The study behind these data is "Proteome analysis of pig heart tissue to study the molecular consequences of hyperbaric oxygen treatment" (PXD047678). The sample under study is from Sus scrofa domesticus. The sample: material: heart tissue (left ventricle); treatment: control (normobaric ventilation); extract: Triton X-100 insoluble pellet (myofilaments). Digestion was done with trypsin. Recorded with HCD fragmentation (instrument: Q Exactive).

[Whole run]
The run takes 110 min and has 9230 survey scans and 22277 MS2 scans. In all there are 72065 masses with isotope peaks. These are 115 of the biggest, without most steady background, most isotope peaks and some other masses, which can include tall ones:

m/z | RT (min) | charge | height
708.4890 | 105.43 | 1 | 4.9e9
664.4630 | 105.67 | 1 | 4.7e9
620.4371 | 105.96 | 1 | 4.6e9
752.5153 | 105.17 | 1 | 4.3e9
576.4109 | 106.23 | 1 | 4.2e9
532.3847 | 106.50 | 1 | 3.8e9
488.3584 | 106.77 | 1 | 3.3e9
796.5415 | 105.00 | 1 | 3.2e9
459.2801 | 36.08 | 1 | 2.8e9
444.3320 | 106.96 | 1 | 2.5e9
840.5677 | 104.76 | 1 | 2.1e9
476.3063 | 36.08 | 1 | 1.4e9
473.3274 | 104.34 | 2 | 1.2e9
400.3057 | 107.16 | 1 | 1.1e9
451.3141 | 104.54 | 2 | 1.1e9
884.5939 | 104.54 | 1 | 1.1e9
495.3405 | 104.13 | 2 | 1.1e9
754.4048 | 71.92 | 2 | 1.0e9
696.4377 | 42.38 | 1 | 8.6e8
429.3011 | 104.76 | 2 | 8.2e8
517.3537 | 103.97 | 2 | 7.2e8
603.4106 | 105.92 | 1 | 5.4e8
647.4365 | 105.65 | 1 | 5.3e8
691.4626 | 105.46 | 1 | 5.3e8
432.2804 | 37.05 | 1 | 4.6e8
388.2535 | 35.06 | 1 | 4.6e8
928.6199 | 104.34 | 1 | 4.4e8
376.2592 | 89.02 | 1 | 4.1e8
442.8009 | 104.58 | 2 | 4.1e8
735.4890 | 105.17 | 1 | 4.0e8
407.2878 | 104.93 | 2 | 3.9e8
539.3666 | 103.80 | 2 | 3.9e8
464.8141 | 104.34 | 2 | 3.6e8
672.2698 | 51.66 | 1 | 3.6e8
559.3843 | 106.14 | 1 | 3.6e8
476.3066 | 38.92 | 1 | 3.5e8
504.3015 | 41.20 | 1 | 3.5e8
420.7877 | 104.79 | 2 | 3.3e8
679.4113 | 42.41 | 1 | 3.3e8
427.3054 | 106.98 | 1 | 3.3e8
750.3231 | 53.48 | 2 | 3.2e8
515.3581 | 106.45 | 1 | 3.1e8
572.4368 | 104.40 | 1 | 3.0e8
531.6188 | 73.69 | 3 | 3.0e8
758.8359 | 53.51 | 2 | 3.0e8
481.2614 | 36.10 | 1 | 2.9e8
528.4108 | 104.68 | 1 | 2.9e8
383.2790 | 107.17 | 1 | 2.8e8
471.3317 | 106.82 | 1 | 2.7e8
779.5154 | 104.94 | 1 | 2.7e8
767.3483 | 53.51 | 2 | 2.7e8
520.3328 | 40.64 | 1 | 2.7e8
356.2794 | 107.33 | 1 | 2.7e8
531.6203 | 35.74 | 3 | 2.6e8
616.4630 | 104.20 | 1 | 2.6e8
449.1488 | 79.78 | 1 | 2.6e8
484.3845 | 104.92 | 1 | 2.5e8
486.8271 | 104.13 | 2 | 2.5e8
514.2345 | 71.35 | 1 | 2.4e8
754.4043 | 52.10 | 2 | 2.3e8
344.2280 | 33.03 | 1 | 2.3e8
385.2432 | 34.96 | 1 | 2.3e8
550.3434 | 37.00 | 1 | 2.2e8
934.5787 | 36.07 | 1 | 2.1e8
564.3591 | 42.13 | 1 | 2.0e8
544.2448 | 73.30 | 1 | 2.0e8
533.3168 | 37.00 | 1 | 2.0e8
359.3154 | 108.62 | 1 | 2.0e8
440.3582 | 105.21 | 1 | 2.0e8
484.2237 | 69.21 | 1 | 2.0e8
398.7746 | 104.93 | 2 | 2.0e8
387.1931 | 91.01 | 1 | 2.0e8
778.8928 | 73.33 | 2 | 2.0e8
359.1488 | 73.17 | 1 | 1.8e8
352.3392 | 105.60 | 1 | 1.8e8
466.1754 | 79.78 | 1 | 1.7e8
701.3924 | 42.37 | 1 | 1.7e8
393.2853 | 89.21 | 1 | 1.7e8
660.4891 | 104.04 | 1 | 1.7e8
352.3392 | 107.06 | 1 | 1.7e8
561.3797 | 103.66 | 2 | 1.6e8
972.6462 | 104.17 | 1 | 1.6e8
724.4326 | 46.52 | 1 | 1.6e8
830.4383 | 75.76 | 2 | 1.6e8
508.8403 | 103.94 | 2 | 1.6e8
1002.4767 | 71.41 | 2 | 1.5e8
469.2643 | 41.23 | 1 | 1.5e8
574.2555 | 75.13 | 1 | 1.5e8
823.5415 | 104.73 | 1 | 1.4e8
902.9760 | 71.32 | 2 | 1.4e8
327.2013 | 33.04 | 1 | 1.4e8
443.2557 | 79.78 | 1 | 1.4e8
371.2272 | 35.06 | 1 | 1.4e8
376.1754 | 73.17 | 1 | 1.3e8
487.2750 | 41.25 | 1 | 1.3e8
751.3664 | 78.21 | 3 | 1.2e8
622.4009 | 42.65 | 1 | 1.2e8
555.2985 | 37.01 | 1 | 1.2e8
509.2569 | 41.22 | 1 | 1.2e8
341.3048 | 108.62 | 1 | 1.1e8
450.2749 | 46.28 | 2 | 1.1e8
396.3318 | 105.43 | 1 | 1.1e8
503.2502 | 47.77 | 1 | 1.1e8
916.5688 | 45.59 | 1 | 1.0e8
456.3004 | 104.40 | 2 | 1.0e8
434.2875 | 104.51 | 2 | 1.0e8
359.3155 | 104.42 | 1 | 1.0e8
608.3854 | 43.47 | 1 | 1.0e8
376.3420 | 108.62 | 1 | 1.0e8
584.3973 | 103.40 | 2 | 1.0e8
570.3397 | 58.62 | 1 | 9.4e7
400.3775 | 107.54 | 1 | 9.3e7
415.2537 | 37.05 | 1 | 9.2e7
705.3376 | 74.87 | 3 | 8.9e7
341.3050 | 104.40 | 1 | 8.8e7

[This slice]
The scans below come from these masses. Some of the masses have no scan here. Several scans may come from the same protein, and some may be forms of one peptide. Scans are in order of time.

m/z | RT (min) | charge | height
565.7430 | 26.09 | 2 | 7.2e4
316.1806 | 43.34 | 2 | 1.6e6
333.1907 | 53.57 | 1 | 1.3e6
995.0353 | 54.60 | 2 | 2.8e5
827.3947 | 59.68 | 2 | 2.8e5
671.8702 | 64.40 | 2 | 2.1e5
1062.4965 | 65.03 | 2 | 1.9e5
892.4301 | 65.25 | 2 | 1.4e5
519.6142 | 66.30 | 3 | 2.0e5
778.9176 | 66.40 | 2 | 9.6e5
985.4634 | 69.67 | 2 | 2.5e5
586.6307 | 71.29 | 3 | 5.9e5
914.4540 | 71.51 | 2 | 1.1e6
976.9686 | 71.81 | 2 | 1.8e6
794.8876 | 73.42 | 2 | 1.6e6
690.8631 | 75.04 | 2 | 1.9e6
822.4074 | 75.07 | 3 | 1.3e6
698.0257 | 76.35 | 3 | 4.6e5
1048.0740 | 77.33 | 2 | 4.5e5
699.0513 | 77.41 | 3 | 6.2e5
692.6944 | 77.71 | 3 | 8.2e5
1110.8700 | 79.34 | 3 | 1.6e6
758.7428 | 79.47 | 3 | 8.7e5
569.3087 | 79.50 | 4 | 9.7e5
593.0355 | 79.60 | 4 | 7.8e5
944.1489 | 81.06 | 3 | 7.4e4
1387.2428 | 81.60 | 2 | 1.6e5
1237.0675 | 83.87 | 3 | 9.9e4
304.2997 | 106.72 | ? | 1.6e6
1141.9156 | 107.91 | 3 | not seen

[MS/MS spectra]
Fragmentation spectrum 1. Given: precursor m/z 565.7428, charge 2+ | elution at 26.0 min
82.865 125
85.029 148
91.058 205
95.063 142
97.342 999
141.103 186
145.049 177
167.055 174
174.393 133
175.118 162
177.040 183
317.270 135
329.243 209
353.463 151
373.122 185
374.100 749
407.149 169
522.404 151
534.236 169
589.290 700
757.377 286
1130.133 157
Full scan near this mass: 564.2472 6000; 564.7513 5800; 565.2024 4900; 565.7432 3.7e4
Putative peptide: (pyro)-QDM(ox)PAPESTR (0.90)
Source protein: Titin (A0A8D0P1X1)
Matched peaks: y1 = 175.118, b3 = 374.100, y5 = 589.290, y7 = 757.377

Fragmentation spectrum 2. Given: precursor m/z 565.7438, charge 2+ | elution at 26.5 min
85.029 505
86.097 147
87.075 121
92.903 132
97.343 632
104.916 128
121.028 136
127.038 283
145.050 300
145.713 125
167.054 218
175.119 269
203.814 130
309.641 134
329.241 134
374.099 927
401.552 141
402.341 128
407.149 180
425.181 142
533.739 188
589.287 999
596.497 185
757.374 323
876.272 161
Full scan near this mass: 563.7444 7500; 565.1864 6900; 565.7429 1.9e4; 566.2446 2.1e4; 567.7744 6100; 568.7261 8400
Same precursor as scan 1. Shared peaks include scan 1's b3, y1, y5 and y7.
Putative peptide: (pyro)-QDM(ox)PAPESTR (0.85)
Source protein: Titin (A0A8D0P1X1)
Matched peaks: y1 = 175.119, b3 = 374.099, parent-CH4SO++ = 533.739, y5 = 589.287, y7 = 757.374

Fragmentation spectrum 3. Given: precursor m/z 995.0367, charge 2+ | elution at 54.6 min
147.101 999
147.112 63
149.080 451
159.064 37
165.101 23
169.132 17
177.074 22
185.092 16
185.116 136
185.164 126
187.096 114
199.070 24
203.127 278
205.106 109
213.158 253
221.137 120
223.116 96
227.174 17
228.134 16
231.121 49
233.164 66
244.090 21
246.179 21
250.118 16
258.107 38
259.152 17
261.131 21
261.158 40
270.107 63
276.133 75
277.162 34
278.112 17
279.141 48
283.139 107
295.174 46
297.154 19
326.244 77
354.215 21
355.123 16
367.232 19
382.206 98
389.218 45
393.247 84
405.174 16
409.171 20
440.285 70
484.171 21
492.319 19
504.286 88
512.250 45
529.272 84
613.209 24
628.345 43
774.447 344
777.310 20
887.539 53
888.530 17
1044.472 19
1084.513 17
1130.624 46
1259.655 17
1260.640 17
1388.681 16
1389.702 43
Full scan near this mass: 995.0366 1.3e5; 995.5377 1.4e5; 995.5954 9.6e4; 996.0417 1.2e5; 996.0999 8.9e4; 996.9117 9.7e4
Putative peptide: VLIFQEENEIPANVFVK (0.99)
Source protein: Caveolae associated protein 2 (CAVIN2, A0A4X1SGA2)
Matched peaks: y1 = 147.112, a2 = 185.164, b2 = 213.158, y2 = 246.179, int PAN = 283.139, b3 = 326.244, int PANV = 382.206, int IFQ = 389.218, y3 = 393.247, int FQE = 405.174, y4 = 492.319, int PANVF = 529.272, int PANVFV = 628.345, y7 = 774.447, y8 = 887.539, y10 = 1130.624, y11 = 1259.655

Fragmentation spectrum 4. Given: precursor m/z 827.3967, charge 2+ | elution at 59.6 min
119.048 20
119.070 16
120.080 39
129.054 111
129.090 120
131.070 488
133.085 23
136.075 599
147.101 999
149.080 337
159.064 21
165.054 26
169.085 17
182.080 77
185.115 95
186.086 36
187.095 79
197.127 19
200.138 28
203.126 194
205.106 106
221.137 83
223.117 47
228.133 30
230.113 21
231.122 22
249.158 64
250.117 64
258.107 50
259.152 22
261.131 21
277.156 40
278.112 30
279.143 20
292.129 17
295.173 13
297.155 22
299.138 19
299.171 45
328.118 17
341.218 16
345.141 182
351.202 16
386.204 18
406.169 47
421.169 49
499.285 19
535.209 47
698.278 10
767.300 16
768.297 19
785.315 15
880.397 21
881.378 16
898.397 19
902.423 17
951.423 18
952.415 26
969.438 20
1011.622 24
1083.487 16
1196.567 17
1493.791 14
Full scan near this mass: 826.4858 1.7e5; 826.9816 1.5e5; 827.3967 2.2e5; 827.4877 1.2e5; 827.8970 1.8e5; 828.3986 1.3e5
Putative peptide: NYQEYSLANIIYY (0.99)
Source protein: ATP synthase subunit gamma (ATP5C1, A0A0B8RW24)
Matched peaks: Y immonium = 136.075, y1 = 182.080, a2 = 250.117, b2 = 278.112, int LAN = 299.171, int NII = 341.218, y2 = 345.141, int SLAN = 386.204, b3 = 406.169, int YQE = 421.169, b4 = 535.209, b5 = 698.278, b6-H2O = 767.300, b6-NH3 = 768.297, b6 = 785.315, b7-H2O = 880.397, b7-NH3 = 881.378, b7 = 898.397, b8-H2O = 951.423, b8-NH3 = 952.415, b8 = 969.438, b9 = 1083.487, b10 = 1196.567

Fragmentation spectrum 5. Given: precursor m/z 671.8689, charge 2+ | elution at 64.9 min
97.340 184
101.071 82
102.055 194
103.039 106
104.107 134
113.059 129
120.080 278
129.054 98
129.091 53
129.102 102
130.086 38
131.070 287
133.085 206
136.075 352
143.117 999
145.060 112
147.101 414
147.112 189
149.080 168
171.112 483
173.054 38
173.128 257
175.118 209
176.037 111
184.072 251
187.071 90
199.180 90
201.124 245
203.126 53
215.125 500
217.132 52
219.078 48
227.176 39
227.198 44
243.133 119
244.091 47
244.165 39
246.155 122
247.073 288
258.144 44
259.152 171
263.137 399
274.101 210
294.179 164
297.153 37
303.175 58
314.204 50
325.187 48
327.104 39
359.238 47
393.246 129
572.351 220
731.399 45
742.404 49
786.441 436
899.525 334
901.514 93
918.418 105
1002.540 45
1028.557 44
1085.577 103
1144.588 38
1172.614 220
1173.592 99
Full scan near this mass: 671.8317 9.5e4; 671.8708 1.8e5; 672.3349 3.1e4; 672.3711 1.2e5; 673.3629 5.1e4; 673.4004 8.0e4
Putative peptide: GISGEIDVNVIAR (0.99)
Source protein: Titin (A0A8D0P1X1)
Matched peaks: E immonium = 102.055, a2 = 143.117, b2 = 171.112, y1 = 175.118, y2 = 246.155, b3 = 258.144, int SGE = 274.101, b4-H2O = 297.153, y3 = 359.238, y5 = 572.351, y7 = 786.441, y8 = 899.525, y9 = 1028.557, y10 = 1085.577, y11 = 1172.614

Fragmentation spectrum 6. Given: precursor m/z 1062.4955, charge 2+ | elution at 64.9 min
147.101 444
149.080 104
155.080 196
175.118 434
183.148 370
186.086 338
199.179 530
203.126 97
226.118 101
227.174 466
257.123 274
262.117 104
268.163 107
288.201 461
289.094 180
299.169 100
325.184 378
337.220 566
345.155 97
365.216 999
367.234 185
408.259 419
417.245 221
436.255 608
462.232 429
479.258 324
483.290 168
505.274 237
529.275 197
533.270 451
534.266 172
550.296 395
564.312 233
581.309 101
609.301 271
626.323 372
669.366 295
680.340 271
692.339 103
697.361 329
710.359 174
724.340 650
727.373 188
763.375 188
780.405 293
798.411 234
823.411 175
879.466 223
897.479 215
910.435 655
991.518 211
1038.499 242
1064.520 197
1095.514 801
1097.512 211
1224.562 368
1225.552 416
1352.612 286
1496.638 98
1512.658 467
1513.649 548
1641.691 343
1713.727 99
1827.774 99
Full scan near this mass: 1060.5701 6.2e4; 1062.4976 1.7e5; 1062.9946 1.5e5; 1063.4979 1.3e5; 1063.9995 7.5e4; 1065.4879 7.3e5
Putative peptide: LLANAEC(cam)QEGQSVC(cam)FEIR (0.99)
Source protein: Titin (A0A8D0P1X1)
Matched peaks: y1 = 175.118, a2 = 199.179, b2 = 227.174, int ANA = 257.123, y2 = 288.201, int LAN = 299.169, y3 = 417.245, b5 = 483.290, y4 = 564.312, y5 = 724.340, y6 = 823.411, y7 = 910.435, y8 = 1038.499, y9 = 1095.514, y10 = 1224.562, y11 = 1352.612, y12 = 1512.658, y12 M+1 = 1513.649, y13 = 1641.691

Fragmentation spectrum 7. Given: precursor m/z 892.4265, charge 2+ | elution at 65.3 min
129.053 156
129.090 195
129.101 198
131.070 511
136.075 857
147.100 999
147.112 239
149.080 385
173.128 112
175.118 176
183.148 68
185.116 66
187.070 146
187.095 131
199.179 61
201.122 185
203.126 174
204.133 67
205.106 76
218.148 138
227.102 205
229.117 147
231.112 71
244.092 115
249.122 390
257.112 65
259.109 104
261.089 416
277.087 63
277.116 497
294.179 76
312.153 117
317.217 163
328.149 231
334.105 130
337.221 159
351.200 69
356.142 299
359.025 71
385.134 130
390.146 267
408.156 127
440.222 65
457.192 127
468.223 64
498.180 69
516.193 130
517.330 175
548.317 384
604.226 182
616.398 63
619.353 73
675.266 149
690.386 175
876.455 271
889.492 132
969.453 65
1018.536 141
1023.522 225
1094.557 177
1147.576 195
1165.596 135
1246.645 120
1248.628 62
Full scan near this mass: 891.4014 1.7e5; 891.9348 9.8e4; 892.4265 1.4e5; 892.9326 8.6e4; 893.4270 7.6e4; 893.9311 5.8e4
Putative peptide: EFMEVEEGTDVSIVAK isolated at M+1 (0.99)
Source protein: Titin (A0A8D0P1X1)
Matched peaks: y1-H2O = 129.101, y1 = 147.112, y2-NH3 = 201.122, y2 = 218.148, a2 = 249.122, b2-H2O = 259.109, b2 = 277.116, y3 = 317.217, b3-H2O = 390.146, b3 = 408.156, y5 = 517.330, y6 = 616.398, y9 = 889.492, y10 = 1018.536, y11 = 1147.576, y12 = 1246.645

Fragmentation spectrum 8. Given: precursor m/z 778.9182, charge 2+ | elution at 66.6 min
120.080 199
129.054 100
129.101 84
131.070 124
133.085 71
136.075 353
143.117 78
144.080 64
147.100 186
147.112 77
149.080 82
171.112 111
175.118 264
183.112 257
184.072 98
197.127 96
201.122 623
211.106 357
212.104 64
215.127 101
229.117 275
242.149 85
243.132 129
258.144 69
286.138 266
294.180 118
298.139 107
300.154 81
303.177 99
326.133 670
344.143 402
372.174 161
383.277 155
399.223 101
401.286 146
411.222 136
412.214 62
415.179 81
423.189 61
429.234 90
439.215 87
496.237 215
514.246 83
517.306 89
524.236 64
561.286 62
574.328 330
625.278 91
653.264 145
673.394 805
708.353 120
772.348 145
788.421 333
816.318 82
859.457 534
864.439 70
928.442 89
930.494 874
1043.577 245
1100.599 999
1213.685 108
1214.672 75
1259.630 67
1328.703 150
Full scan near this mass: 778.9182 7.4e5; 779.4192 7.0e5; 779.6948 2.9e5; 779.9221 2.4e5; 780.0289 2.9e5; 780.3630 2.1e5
Putative peptide: EVDIGLAADVGTLQR (0.99)
Source protein: Delta(3,5)-Delta(2,4)-dienoyl-CoA isomerase, mitochondrial (A0A8D1XL17)
Matched peaks: int IG-CO = 143.117, int IG = 171.112, y1 = 175.118, a2 = 201.122, b2-H2O = 211.106, b2 = 229.117, int LQ = 242.149, int VGT = 258.144, int DIG = 286.138, y2 = 303.177, b3-H2O = 326.133, b3 = 344.143, int DIGL = 399.223, b4-H2O = 439.215, b5-H2O = 496.237, b5 = 514.246, y4 = 517.306, y5 = 574.328, y6 = 673.394, y7 = 788.421, y8 = 859.457, y9 = 930.494, y10 = 1043.577, y11 = 1100.599, y12 = 1213.685, y13 = 1328.703

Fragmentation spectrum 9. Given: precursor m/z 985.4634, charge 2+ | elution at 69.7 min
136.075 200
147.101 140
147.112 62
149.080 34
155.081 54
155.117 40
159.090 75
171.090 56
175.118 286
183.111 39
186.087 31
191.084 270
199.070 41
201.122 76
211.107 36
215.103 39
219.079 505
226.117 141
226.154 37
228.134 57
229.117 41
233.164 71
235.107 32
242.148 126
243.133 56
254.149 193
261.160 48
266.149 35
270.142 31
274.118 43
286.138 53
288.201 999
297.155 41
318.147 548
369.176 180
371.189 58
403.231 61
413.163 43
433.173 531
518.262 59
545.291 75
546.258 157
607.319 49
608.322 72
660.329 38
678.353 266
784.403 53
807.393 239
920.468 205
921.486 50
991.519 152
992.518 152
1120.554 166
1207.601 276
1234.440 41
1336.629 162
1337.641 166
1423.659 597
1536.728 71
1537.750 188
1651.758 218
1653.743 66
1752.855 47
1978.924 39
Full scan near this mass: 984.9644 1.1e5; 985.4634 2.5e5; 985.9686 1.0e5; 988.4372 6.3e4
Putative peptide: M(ox)AVDISESEAIEAGFDLR isolated at M+1 (0.99)
Source protein: Titin (A0A8D0P1X1)
Matched peaks: b2-CH4SO = 155.081, y1 = 175.118, int IS-H2O = 183.111, a2 = 191.084, int IS = 201.122, int VD = 215.103, b2 = 219.079, int DI = 229.117, int IE = 243.133, b3-CH4SO = 254.149, int AVD = 286.138, y2 = 288.201, b3 = 318.147, b4-CH4SO = 369.176, int IEAG = 371.189, y3 = 403.231, b4 = 433.173, a5 = 518.262, b5 = 546.258, y5 = 607.319, y5 M+1 = 608.322, y6 = 678.353, y7 = 807.393, y8 = 920.468, y9 = 991.519, y9 M+1 = 992.518, y10 = 1120.554, y11 = 1207.601, y12 = 1336.629, y12 M+1 = 1337.641, y13 = 1423.659, y14 = 1536.728, y15 = 1651.758

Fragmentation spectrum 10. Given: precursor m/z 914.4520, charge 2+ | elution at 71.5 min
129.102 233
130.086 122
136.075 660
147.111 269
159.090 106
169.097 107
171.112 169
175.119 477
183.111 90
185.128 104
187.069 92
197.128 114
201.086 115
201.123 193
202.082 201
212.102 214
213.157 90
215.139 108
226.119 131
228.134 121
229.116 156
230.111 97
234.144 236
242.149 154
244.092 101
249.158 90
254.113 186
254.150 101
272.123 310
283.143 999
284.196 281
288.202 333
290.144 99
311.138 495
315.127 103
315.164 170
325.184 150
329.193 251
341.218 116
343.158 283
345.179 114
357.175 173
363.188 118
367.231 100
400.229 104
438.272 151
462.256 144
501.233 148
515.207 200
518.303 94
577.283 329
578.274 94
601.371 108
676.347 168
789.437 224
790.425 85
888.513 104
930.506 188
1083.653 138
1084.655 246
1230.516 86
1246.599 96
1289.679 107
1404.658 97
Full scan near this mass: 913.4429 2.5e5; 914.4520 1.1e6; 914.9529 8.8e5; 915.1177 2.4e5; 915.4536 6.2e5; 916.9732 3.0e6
Putative peptide: FYLDSGEQVLVDVESK (0.99)
Source protein: Small ribosomal subunit protein mS25 (MRPS25, A0A8D1FBS2)
Matched peaks: y1-H2O = 129.102, y1-NH3 = 130.086, Y immonium = 136.075, y1 = 147.111, y2 = 234.144, a2 = 283.143, b2 = 311.138, int GEQ = 315.127, int QVL = 341.218, y3-H2O = 345.179, int EQV = 357.175, y3 = 363.188, y4 = 462.256, y5 = 577.283, y6 = 676.347, y7 = 789.437, y8 = 888.513, y12 = 1289.679

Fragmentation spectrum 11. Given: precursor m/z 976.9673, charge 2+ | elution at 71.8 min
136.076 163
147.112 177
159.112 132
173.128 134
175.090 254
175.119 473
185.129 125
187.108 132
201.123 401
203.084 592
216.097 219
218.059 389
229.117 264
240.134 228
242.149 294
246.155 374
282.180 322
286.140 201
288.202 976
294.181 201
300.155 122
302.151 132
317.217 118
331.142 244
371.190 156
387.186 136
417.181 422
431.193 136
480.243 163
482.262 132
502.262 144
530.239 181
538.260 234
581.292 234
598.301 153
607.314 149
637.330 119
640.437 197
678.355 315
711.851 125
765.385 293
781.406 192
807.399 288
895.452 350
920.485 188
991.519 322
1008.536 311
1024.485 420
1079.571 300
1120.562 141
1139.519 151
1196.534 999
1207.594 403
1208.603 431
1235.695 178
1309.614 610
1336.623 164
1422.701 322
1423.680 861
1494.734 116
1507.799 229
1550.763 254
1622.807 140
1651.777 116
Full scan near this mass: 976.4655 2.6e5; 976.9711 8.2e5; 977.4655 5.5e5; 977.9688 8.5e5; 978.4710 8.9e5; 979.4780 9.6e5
Putative peptide: MAVDISESEAIEAGFDLR (0.99)
Source protein: Titin (A0A8D0P1X1)
Matched peaks: a2 = 175.090, y1 = 175.119, b2 = 203.084, int AVD = 286.140, y2 = 288.202, b3 = 302.151, int IEAG = 371.190, b4 = 417.181, y5 = 607.314, y6 = 678.355, y7 = 807.399, y8 = 920.485, y9 = 991.519, y10 = 1120.562, y11 = 1207.594, y11 M+1 = 1208.603, y15 = 1651.777

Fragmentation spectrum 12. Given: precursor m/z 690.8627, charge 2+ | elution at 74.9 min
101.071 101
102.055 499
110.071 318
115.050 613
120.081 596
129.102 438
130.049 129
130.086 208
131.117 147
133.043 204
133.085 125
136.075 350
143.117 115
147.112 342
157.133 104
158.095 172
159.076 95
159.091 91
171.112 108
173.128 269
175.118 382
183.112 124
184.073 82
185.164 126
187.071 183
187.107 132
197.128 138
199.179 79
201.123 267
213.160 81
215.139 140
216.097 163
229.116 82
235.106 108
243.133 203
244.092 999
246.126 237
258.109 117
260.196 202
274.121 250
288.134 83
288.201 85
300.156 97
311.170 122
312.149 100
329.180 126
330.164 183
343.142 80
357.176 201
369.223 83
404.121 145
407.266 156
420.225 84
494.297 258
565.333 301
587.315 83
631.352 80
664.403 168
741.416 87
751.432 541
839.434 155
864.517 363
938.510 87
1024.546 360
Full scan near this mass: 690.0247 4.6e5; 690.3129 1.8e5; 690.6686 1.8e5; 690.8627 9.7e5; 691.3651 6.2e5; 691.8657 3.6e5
Putative peptide: GGELC(cam)LSVASFLK (0.99)
Source protein: ACOT2 thioesterase (A0A8D0WMV5)
Matched peaks: E immonium = 102.055, b2 = 115.050, F immonium = 120.081, y1-H2O = 129.102, y1-NH3 = 130.086, C(cam) immonium = 133.043, int VA-CO = 143.117, y1 = 147.112, int AS = 159.076, int VA = 171.112, int LS-CO = 173.128, int LS-H2O = 183.112, int GE = 187.071, int SV = 187.107, int LS = 201.123, int EL-CO = 215.139, a3 = 216.097, int SF = 235.106, int EL = 243.133, b3 = 244.092, int LC(cam)-CO = 246.126, y2 = 260.196, int LC(cam) = 274.121, int GEL = 300.156, a4 = 329.180, b4 = 357.176, y3 = 407.266, y4 = 494.297, y5 = 565.333, y6 = 664.403, y7 = 751.432, y8 = 864.517, y9 = 1024.546

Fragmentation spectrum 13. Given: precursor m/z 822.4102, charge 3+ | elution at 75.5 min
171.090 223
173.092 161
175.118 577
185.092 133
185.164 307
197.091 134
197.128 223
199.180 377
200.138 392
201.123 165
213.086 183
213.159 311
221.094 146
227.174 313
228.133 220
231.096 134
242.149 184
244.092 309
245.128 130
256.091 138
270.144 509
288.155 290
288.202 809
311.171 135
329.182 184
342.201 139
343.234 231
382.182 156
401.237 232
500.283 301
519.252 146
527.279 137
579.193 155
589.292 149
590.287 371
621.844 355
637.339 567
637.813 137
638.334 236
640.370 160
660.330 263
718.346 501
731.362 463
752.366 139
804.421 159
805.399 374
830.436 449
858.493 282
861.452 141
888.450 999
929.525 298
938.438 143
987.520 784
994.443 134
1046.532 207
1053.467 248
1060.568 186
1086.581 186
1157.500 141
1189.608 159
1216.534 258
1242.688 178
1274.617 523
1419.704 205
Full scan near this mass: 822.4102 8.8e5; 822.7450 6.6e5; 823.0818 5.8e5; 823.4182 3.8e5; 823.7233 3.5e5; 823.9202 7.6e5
Putative peptide: LLGDAAVSFTENC(cam)VVGIQANTER isolated at M+1 (0.90)
Source protein: Fumarate hydratase, mitochondrial (FH, P10173)
Matched peaks: y1 = 175.118, a2 = 199.180, b2 = 227.174, int AAV = 242.149, int GDA = 244.092, int AAVS = 329.182, y4 = 519.252, y5 = 590.287, b7 = 640.370, y6 = 718.346, y8 = 888.450, y9 = 987.520, y10 = 1086.581

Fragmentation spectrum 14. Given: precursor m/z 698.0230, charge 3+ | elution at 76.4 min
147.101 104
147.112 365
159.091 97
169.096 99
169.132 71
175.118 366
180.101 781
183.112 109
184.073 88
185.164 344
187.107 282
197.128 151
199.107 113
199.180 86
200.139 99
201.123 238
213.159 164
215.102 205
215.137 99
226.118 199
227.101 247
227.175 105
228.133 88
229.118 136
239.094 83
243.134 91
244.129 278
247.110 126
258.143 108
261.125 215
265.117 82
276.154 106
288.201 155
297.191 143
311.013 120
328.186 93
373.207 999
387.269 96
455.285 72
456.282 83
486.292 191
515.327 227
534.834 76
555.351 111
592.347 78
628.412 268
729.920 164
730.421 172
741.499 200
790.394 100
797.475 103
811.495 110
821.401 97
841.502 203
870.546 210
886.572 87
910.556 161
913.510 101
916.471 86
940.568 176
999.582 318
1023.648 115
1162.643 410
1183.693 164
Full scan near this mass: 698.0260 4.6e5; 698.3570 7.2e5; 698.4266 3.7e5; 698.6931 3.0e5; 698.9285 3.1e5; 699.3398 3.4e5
Putative peptide: LM(ox)EEDPAKYEELLQVIR (0.99)
Source protein: 5-demethoxyubiquinone hydroxylase, mitochondrial isoform 1 (A0A480KBF1)
Matched peaks: y1 = 175.118, b2-CH4SO = 197.128, b2 = 261.125, y2 = 288.201, int PAK = 297.191, y3 = 387.269, y4 = 515.327, y5 = 628.412, y12++ = 729.920, y12++ M+1 = 730.421, y6 = 741.499, y7 = 870.546, y15++ = 916.471, y8 = 999.582, y9 = 1162.643

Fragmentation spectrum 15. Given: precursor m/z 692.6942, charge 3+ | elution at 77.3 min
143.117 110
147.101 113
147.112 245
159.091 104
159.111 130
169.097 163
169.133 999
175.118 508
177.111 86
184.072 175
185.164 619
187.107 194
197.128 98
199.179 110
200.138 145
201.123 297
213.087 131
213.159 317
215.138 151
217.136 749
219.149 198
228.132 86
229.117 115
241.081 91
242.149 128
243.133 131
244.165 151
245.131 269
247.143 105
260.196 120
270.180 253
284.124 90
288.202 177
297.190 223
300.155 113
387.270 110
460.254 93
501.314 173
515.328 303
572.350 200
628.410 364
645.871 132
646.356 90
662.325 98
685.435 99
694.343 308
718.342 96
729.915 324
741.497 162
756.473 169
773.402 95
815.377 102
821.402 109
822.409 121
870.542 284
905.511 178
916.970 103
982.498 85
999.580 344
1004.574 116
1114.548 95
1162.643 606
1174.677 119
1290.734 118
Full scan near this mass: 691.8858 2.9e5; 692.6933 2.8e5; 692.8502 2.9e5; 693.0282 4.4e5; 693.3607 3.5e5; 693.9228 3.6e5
Against scan 14, this peptide measures about 15.99 Da lighter. Recurring here: that scan's y3, y4, y5, y6, y7, y8, y9 and y12++.
Putative peptide: LMEEDPAKYEELLQVIR (0.99)
Source protein: 5-demethoxyubiquinone hydroxylase, mitochondrial isoform 1 (A0A480KBF1)
Matched peaks: y1 = 175.118, a2 = 217.136, b2 = 245.131, int DPA = 284.124, y2 = 288.202, int PAK = 297.190, y3 = 387.270, int PAKY = 460.254, y4 = 515.328, y5 = 628.410, y10++ = 645.871, int PAKYEE = 718.342, y12++ = 729.915, y6 = 741.497, y7 = 870.542, y8 = 999.580, y9 = 1162.643, y10 = 1290.734

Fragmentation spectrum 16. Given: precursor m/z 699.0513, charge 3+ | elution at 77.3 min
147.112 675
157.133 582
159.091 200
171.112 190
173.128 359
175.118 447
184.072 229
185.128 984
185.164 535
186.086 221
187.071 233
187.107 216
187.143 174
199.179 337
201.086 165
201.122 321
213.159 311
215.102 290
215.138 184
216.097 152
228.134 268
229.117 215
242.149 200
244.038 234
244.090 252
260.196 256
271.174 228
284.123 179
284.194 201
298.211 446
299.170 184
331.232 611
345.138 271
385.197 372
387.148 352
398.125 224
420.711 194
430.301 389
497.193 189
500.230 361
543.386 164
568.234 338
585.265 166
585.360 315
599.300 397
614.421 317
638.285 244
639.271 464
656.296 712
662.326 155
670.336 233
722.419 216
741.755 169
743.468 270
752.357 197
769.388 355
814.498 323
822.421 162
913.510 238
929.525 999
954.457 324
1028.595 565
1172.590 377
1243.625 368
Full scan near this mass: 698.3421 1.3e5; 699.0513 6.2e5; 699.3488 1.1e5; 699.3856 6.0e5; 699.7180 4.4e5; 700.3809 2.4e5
Putative peptide: QGNDVAAIAGGLVDAEALVALK (0.99)
Source protein: NADH-ubiquinone oxidoreductase 75 kDa subunit, mitochondrial (NDUFS1, A0A8D1AAL8)
Matched peaks: y1 = 147.112, b2 = 186.086, int GGL = 228.134, int VAA = 242.149, y2 = 260.196, int ALV = 284.194, int IAGG = 299.170, y3 = 331.232, int DAEA = 387.148, b4-NH3 = 398.125, y4 = 430.301, b5-NH3 = 497.193, y5 = 543.386, b6-NH3 = 568.234, b6 = 585.265, y6 = 614.421, b7-H2O = 638.285, b7-NH3 = 639.271, b7 = 656.296, y7 = 743.468, b8-NH3 = 752.357, b8 = 769.388, y8 = 814.498, y9 = 929.525, b11 = 954.457, y10 = 1028.595

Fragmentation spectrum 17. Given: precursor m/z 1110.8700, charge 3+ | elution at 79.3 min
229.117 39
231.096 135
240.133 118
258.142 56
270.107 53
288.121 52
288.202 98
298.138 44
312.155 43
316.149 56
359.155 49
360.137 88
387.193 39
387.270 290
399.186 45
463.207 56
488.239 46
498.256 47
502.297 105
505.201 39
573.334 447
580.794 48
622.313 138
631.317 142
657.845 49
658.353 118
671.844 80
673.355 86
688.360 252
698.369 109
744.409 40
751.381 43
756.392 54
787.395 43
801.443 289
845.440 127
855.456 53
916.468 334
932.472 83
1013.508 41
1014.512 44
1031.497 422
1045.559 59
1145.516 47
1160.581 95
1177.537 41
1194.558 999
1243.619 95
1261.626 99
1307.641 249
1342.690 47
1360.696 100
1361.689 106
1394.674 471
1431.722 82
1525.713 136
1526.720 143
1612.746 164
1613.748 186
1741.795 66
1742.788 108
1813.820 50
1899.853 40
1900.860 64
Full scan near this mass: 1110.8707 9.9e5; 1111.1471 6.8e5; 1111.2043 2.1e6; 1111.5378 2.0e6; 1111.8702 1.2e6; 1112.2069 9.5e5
Putative peptide: TEEKPIFSLDTVASAESMSIYDDIDADVLR (0.99)
Source protein: ATP synthase subunit gamma (ATP5C1, A0A0B8RW24)
Matched peaks: int LD = 229.117, b2 = 231.096, int EK-H2O = 240.133, int EK = 258.142, y2 = 288.202, int SLD-H2O = 298.138, int SLD = 316.149, int ASAE = 359.155, b3 = 360.137, y3 = 387.270, y4 = 502.297, y5 = 573.334, b10++ = 580.794, b11-H2O++ = 622.313, b11++ = 631.317, b12-H2O++ = 671.844, int PIFSLD = 673.355, y6 = 688.360, b6 = 698.369, y7 = 801.443, b7 = 845.440, y8 = 916.468, b8 = 932.472, y9 = 1031.497, b9 = 1045.559, b10 = 1160.581, y10-NH3 = 1177.537, y10 = 1194.558, b11-H2O = 1243.619, b11 = 1261.626, y11 = 1307.641, b12-H2O = 1342.690, b12 = 1360.696, b12 M+1 = 1361.689, y12 = 1394.674, b13 = 1431.722, y13 = 1525.713, y13 M+1 = 1526.720, y14 = 1612.746, y14 M+1 = 1613.748, y15 = 1741.795, y15 M+1 = 1742.788, y17 = 1899.853, y17 M+1 = 1900.860

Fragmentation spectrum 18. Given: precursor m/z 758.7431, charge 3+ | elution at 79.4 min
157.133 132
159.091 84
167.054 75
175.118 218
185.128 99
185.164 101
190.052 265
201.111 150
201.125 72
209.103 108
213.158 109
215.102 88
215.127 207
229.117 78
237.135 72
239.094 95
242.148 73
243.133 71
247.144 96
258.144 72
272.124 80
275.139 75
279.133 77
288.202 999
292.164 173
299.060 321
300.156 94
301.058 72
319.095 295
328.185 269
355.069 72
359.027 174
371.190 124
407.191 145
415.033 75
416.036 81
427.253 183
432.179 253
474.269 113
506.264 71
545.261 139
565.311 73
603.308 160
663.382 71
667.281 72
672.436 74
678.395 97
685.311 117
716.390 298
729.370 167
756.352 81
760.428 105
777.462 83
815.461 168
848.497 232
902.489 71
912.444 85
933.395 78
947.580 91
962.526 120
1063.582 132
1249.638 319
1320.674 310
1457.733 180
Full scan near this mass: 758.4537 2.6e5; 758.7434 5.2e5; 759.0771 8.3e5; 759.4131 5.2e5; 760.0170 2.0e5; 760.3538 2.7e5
Putative peptide: YKDVIVVHAGETFVLEADIR (0.99)
Source protein: Titin (A0A8D0P1X1)
Matched peaks: y1 = 175.118, b2-NH3 = 275.139, y2 = 288.202, b2 = 292.164, int ADI = 300.156, int DVI = 328.185, b3 = 407.191, int DVIV = 427.253, y4 = 474.269, b4 = 506.264, y5 = 603.308, y6 = 716.390, y13++ = 729.370, y7 = 815.461, y8 = 962.526, y9 = 1063.582, y11 = 1249.638, y12 = 1320.674, y13 = 1457.733

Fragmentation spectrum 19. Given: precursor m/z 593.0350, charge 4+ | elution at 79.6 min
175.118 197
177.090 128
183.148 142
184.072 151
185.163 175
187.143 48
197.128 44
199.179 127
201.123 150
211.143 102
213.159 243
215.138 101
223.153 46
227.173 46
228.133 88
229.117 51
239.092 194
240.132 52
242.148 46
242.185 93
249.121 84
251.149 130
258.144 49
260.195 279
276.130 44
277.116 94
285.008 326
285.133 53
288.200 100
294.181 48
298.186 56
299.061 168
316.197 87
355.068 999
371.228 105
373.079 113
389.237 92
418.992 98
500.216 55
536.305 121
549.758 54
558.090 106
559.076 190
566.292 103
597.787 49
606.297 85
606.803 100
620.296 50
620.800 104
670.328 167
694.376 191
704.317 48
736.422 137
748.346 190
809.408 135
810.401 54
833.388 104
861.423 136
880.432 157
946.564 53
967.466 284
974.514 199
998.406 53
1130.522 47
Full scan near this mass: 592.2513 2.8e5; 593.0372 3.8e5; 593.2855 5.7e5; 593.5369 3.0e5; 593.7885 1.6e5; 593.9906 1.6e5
Putative peptide: LKEN(deam)GHFQFHYSADGTFELK (0.80) / LKENGHFQ(deam)FHYSADGTFELK (0.05)
Source protein: Titin (A0A8D0P1X1)
Matched peaks for the leading candidate: b2 = 242.185, y2 = 260.195, b3 = 371.228, y3 = 389.237, y4 = 536.305, b10++ = 620.296, y6 = 694.376, y7 = 809.408, y8 = 880.432, y9 = 967.466, y10 = 1130.522

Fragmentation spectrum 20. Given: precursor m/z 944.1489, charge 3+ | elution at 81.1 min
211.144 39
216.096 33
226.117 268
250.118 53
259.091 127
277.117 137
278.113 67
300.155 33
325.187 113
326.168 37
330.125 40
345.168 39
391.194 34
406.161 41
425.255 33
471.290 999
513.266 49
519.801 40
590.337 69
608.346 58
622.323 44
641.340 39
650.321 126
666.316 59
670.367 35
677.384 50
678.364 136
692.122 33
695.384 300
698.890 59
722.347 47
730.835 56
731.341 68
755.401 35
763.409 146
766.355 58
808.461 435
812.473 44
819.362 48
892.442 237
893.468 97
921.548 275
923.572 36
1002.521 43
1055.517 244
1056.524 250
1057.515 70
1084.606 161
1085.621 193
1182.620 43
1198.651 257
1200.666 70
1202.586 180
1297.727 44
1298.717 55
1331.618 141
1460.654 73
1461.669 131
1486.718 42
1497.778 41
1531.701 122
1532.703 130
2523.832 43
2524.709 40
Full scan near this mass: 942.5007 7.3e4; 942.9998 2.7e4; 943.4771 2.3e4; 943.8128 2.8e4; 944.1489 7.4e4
Putative peptide: GIENVHLEYFEEAVNYLLSHPQVK isolated at M+2 (0.99)
Source protein: ACOT2 thioesterase (A0A8D0WMV5)
Matched peaks: int PQ = 226.117, int NY-CO = 250.118, int EE = 259.091, int FE = 277.117, int NY = 278.113, b3 = 300.155, int PQV = 325.187, int NYL = 391.194, int FEE = 406.161, y4 = 471.290, b5 = 513.266, y5 = 608.346, b6 = 650.321, b11++ = 666.316, y6-H2O = 677.384, y6-NH3 = 678.364, y6 = 695.384, b12++ = 730.835, b12++ M+1 = 731.341, b7 = 763.409, b13++ = 766.355, y7 = 808.461, b8 = 892.442, y8 = 921.548, b9 = 1055.517, b9 M+1 = 1056.524, y9 = 1084.606, y10 = 1198.651, b10 = 1202.586, y11 = 1297.727, b11 = 1331.618, b12 = 1460.654, b12 M+1 = 1461.669, y13 = 1497.778, b13 = 1531.701, b13 M+1 = 1532.703

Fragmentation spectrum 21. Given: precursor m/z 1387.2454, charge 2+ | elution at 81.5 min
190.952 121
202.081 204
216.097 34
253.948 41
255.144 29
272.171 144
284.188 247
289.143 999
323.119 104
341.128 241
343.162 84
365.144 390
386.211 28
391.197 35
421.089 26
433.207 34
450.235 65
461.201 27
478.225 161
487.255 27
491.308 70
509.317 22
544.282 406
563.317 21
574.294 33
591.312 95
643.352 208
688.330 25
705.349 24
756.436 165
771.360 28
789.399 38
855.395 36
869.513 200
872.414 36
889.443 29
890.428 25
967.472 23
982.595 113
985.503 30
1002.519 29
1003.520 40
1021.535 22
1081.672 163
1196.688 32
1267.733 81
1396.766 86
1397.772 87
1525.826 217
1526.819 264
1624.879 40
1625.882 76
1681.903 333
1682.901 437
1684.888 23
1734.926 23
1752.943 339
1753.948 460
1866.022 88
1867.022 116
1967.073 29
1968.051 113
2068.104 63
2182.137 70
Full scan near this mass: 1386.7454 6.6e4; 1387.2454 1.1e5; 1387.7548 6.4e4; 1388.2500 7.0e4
Putative peptide: SNYLLNTTIAGVEEADVILLVGTNPR isolated at M+1 (0.99)
Source protein: NADH-ubiquinone oxidoreductase 75 kDa subunit, mitochondrial (NDUFS1, A0A8D1AAL8)
Matched peaks: b2 = 202.081, int NT = 216.097, y2-NH3 = 255.144, y2 = 272.171, b3 = 365.144, y3 = 386.211, int NYL = 391.197, a4 = 450.235, b4-NH3 = 461.201, b4 = 478.225, y4 = 487.255, y5 = 544.282, a5 = 563.317, b5-NH3 = 574.294, b5 = 591.312, y6 = 643.352, b6-NH3 = 688.330, b6 = 705.349, y7 = 756.436, y8 = 869.513, b8-H2O = 889.443, b8-NH3 = 890.428, y9 = 982.595, b9-H2O = 1002.519, b9-NH3 = 1003.520, y10 = 1081.672, y11 = 1196.688, y12 = 1267.733, y13 = 1396.766, y13 M+1 = 1397.772, y14 = 1525.826, y14 M+1 = 1526.819, y15 = 1624.879, y15 M+1 = 1625.882, y16 = 1681.903, y16 M+1 = 1682.901, y17-H2O = 1734.926, y17 = 1752.943, y17 M+1 = 1753.948, y18 = 1866.022, y18 M+1 = 1867.022, y19 = 1967.073, y20 = 2068.104, y21 = 2182.137

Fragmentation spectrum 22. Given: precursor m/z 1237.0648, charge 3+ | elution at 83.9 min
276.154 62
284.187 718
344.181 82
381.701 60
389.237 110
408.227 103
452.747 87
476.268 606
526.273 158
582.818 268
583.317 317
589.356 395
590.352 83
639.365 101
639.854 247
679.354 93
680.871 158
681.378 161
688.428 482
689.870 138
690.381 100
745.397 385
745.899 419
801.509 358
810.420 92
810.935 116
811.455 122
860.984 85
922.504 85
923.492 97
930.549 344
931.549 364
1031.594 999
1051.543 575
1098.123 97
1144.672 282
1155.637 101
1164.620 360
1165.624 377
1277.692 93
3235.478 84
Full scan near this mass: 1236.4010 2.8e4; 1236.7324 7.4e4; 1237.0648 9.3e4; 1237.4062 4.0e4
Putative peptide: unassigned

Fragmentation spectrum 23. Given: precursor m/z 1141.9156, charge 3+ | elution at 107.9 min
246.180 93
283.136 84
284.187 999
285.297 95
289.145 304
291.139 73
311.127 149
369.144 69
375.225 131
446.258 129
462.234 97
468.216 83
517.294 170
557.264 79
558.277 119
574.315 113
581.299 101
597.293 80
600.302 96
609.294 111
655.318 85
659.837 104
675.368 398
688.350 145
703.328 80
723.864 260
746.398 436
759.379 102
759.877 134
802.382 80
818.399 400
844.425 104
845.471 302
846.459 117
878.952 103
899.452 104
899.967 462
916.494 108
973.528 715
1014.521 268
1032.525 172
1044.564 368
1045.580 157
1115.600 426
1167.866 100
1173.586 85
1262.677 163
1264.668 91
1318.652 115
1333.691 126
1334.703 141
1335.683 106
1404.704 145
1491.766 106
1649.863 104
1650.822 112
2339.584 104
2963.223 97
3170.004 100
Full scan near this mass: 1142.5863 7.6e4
Putative peptide: YGIQEQVTISGAAGAAASVSASAAFAAGAVATGAAEVK (0.99)
Source protein: Titin (A0A8D0P1X1)
Matched peaks: y2 = 246.180, y3 = 375.225, y4 = 446.258, b4 = 462.234, y5 = 517.294, y6 = 574.315, y7 = 675.368, y8 = 746.398, b7 = 818.399, y9 = 845.471, y10 = 916.494, y11 = 973.528, b9-H2O = 1014.521, b9 = 1032.525, y12 = 1044.564, y13 = 1115.600, y14 = 1262.677, b13 = 1318.652, y15 = 1333.691, y15 M+1 = 1334.703, y17 = 1491.766, y19 = 1649.863

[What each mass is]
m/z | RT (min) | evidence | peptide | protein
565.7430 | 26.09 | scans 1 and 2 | (pyro)-QDM(ox)PAPESTR | Titin (A0A8D0P1X1)
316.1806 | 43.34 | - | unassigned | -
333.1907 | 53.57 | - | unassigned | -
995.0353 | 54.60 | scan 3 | VLIFQEENEIPANVFVK | CAVIN2
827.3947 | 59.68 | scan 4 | NYQEYSLANIIYY | ATP5C1
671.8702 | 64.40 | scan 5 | GISGEIDVNVIAR | Titin (A0A8D0P1X1)
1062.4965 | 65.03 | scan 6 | LLANAEC(cam)QEGQSVC(cam)FEIR | Titin (A0A8D0P1X1)
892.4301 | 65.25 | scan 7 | EFMEVEEGTDVSIVAK isolated at M+1 | Titin (A0A8D0P1X1)
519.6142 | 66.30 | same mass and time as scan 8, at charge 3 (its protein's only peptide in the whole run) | EVDIGLAADVGTLQR | Delta(3,5)-Delta(2,4)-dienoyl-CoA isomerase, mitochondrial (A0A8D1XL17) (rests on one peptide)
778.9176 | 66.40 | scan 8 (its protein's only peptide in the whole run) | EVDIGLAADVGTLQR | Delta(3,5)-Delta(2,4)-dienoyl-CoA isomerase, mitochondrial (A0A8D1XL17) (rests on one peptide)
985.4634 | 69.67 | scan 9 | M(ox)AVDISESEAIEAGFDLR isolated at M+1 | Titin (A0A8D0P1X1)
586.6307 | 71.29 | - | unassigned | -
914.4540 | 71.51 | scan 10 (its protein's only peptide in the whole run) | FYLDSGEQVLVDVESK | MRPS25 (rests on one peptide)
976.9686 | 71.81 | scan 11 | MAVDISESEAIEAGFDLR | Titin (A0A8D0P1X1)
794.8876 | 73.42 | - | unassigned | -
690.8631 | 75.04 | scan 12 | GGELC(cam)LSVASFLK | ACOT2 thioesterase (A0A8D0WMV5)
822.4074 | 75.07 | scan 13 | LLGDAAVSFTENC(cam)VVGIQANTER isolated at M+1 | FH
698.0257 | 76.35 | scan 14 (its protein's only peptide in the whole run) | LM(ox)EEDPAKYEELLQVIR | 5-demethoxyubiquinone hydroxylase, mitochondrial isoform 1 (A0A480KBF1) (rests on one peptide)
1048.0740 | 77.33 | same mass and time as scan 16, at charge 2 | QGNDVAAIAGGLVDAEALVALK | NDUFS1
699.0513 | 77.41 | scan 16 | QGNDVAAIAGGLVDAEALVALK | NDUFS1
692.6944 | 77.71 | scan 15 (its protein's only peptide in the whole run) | LMEEDPAKYEELLQVIR | 5-demethoxyubiquinone hydroxylase, mitochondrial isoform 1 (A0A480KBF1) (rests on one peptide)
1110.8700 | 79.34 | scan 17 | TEEKPIFSLDTVASAESMSIYDDIDADVLR | ATP5C1
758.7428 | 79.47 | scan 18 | YKDVIVVHAGETFVLEADIR | Titin (A0A8D0P1X1)
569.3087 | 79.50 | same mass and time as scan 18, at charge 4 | YKDVIVVHAGETFVLEADIR | Titin (A0A8D0P1X1)
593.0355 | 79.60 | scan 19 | LKEN(deam)GHFQFHYSADGTFELK (site uncertain) | Titin (A0A8D0P1X1)
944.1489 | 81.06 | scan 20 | GIENVHLEYFEEAVNYLLSHPQVK isolated at M+2 | ACOT2 thioesterase (A0A8D0WMV5)
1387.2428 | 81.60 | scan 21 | SNYLLNTTIAGVEEADVILLVGTNPR isolated at M+1 | NDUFS1
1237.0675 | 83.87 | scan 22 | unassigned | -
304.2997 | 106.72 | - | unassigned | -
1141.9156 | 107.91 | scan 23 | YGIQEQVTISGAAGAAASVSASAAFAAGAVATGAAEVK | Titin (A0A8D0P1X1)

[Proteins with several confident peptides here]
- Scans 1, 2, 5, 6, 7, 9, 11, 18, 19 and 23: 8 peptides of Titin (A0A8D0P1X1). These scans cover residues 379-416, 1234-1251, 3876-3885, 7083-7095, 9732-9747, 18321-18340, 25408-25425 and 26368-26387 of its 27034 residues.
- Scans 4 and 17: 2 peptides of ATP synthase subunit gamma (ATP5C1, A0A0B8RW24). These scans cover residues 198-240 of its 298 residues.
- Scans 12 and 20: 2 peptides of ACOT2 thioesterase (A0A8D0WMV5). These scans cover residues 264-287 and 299-311 of its 486 residues.
- Scans 16 and 21: 2 peptides of NADH-ubiquinone oxidoreductase 75 kDa subunit, mitochondrial (NDUFS1, A0A8D1AAL8). These scans cover residues 356-377 and 405-430 of its 749 residues.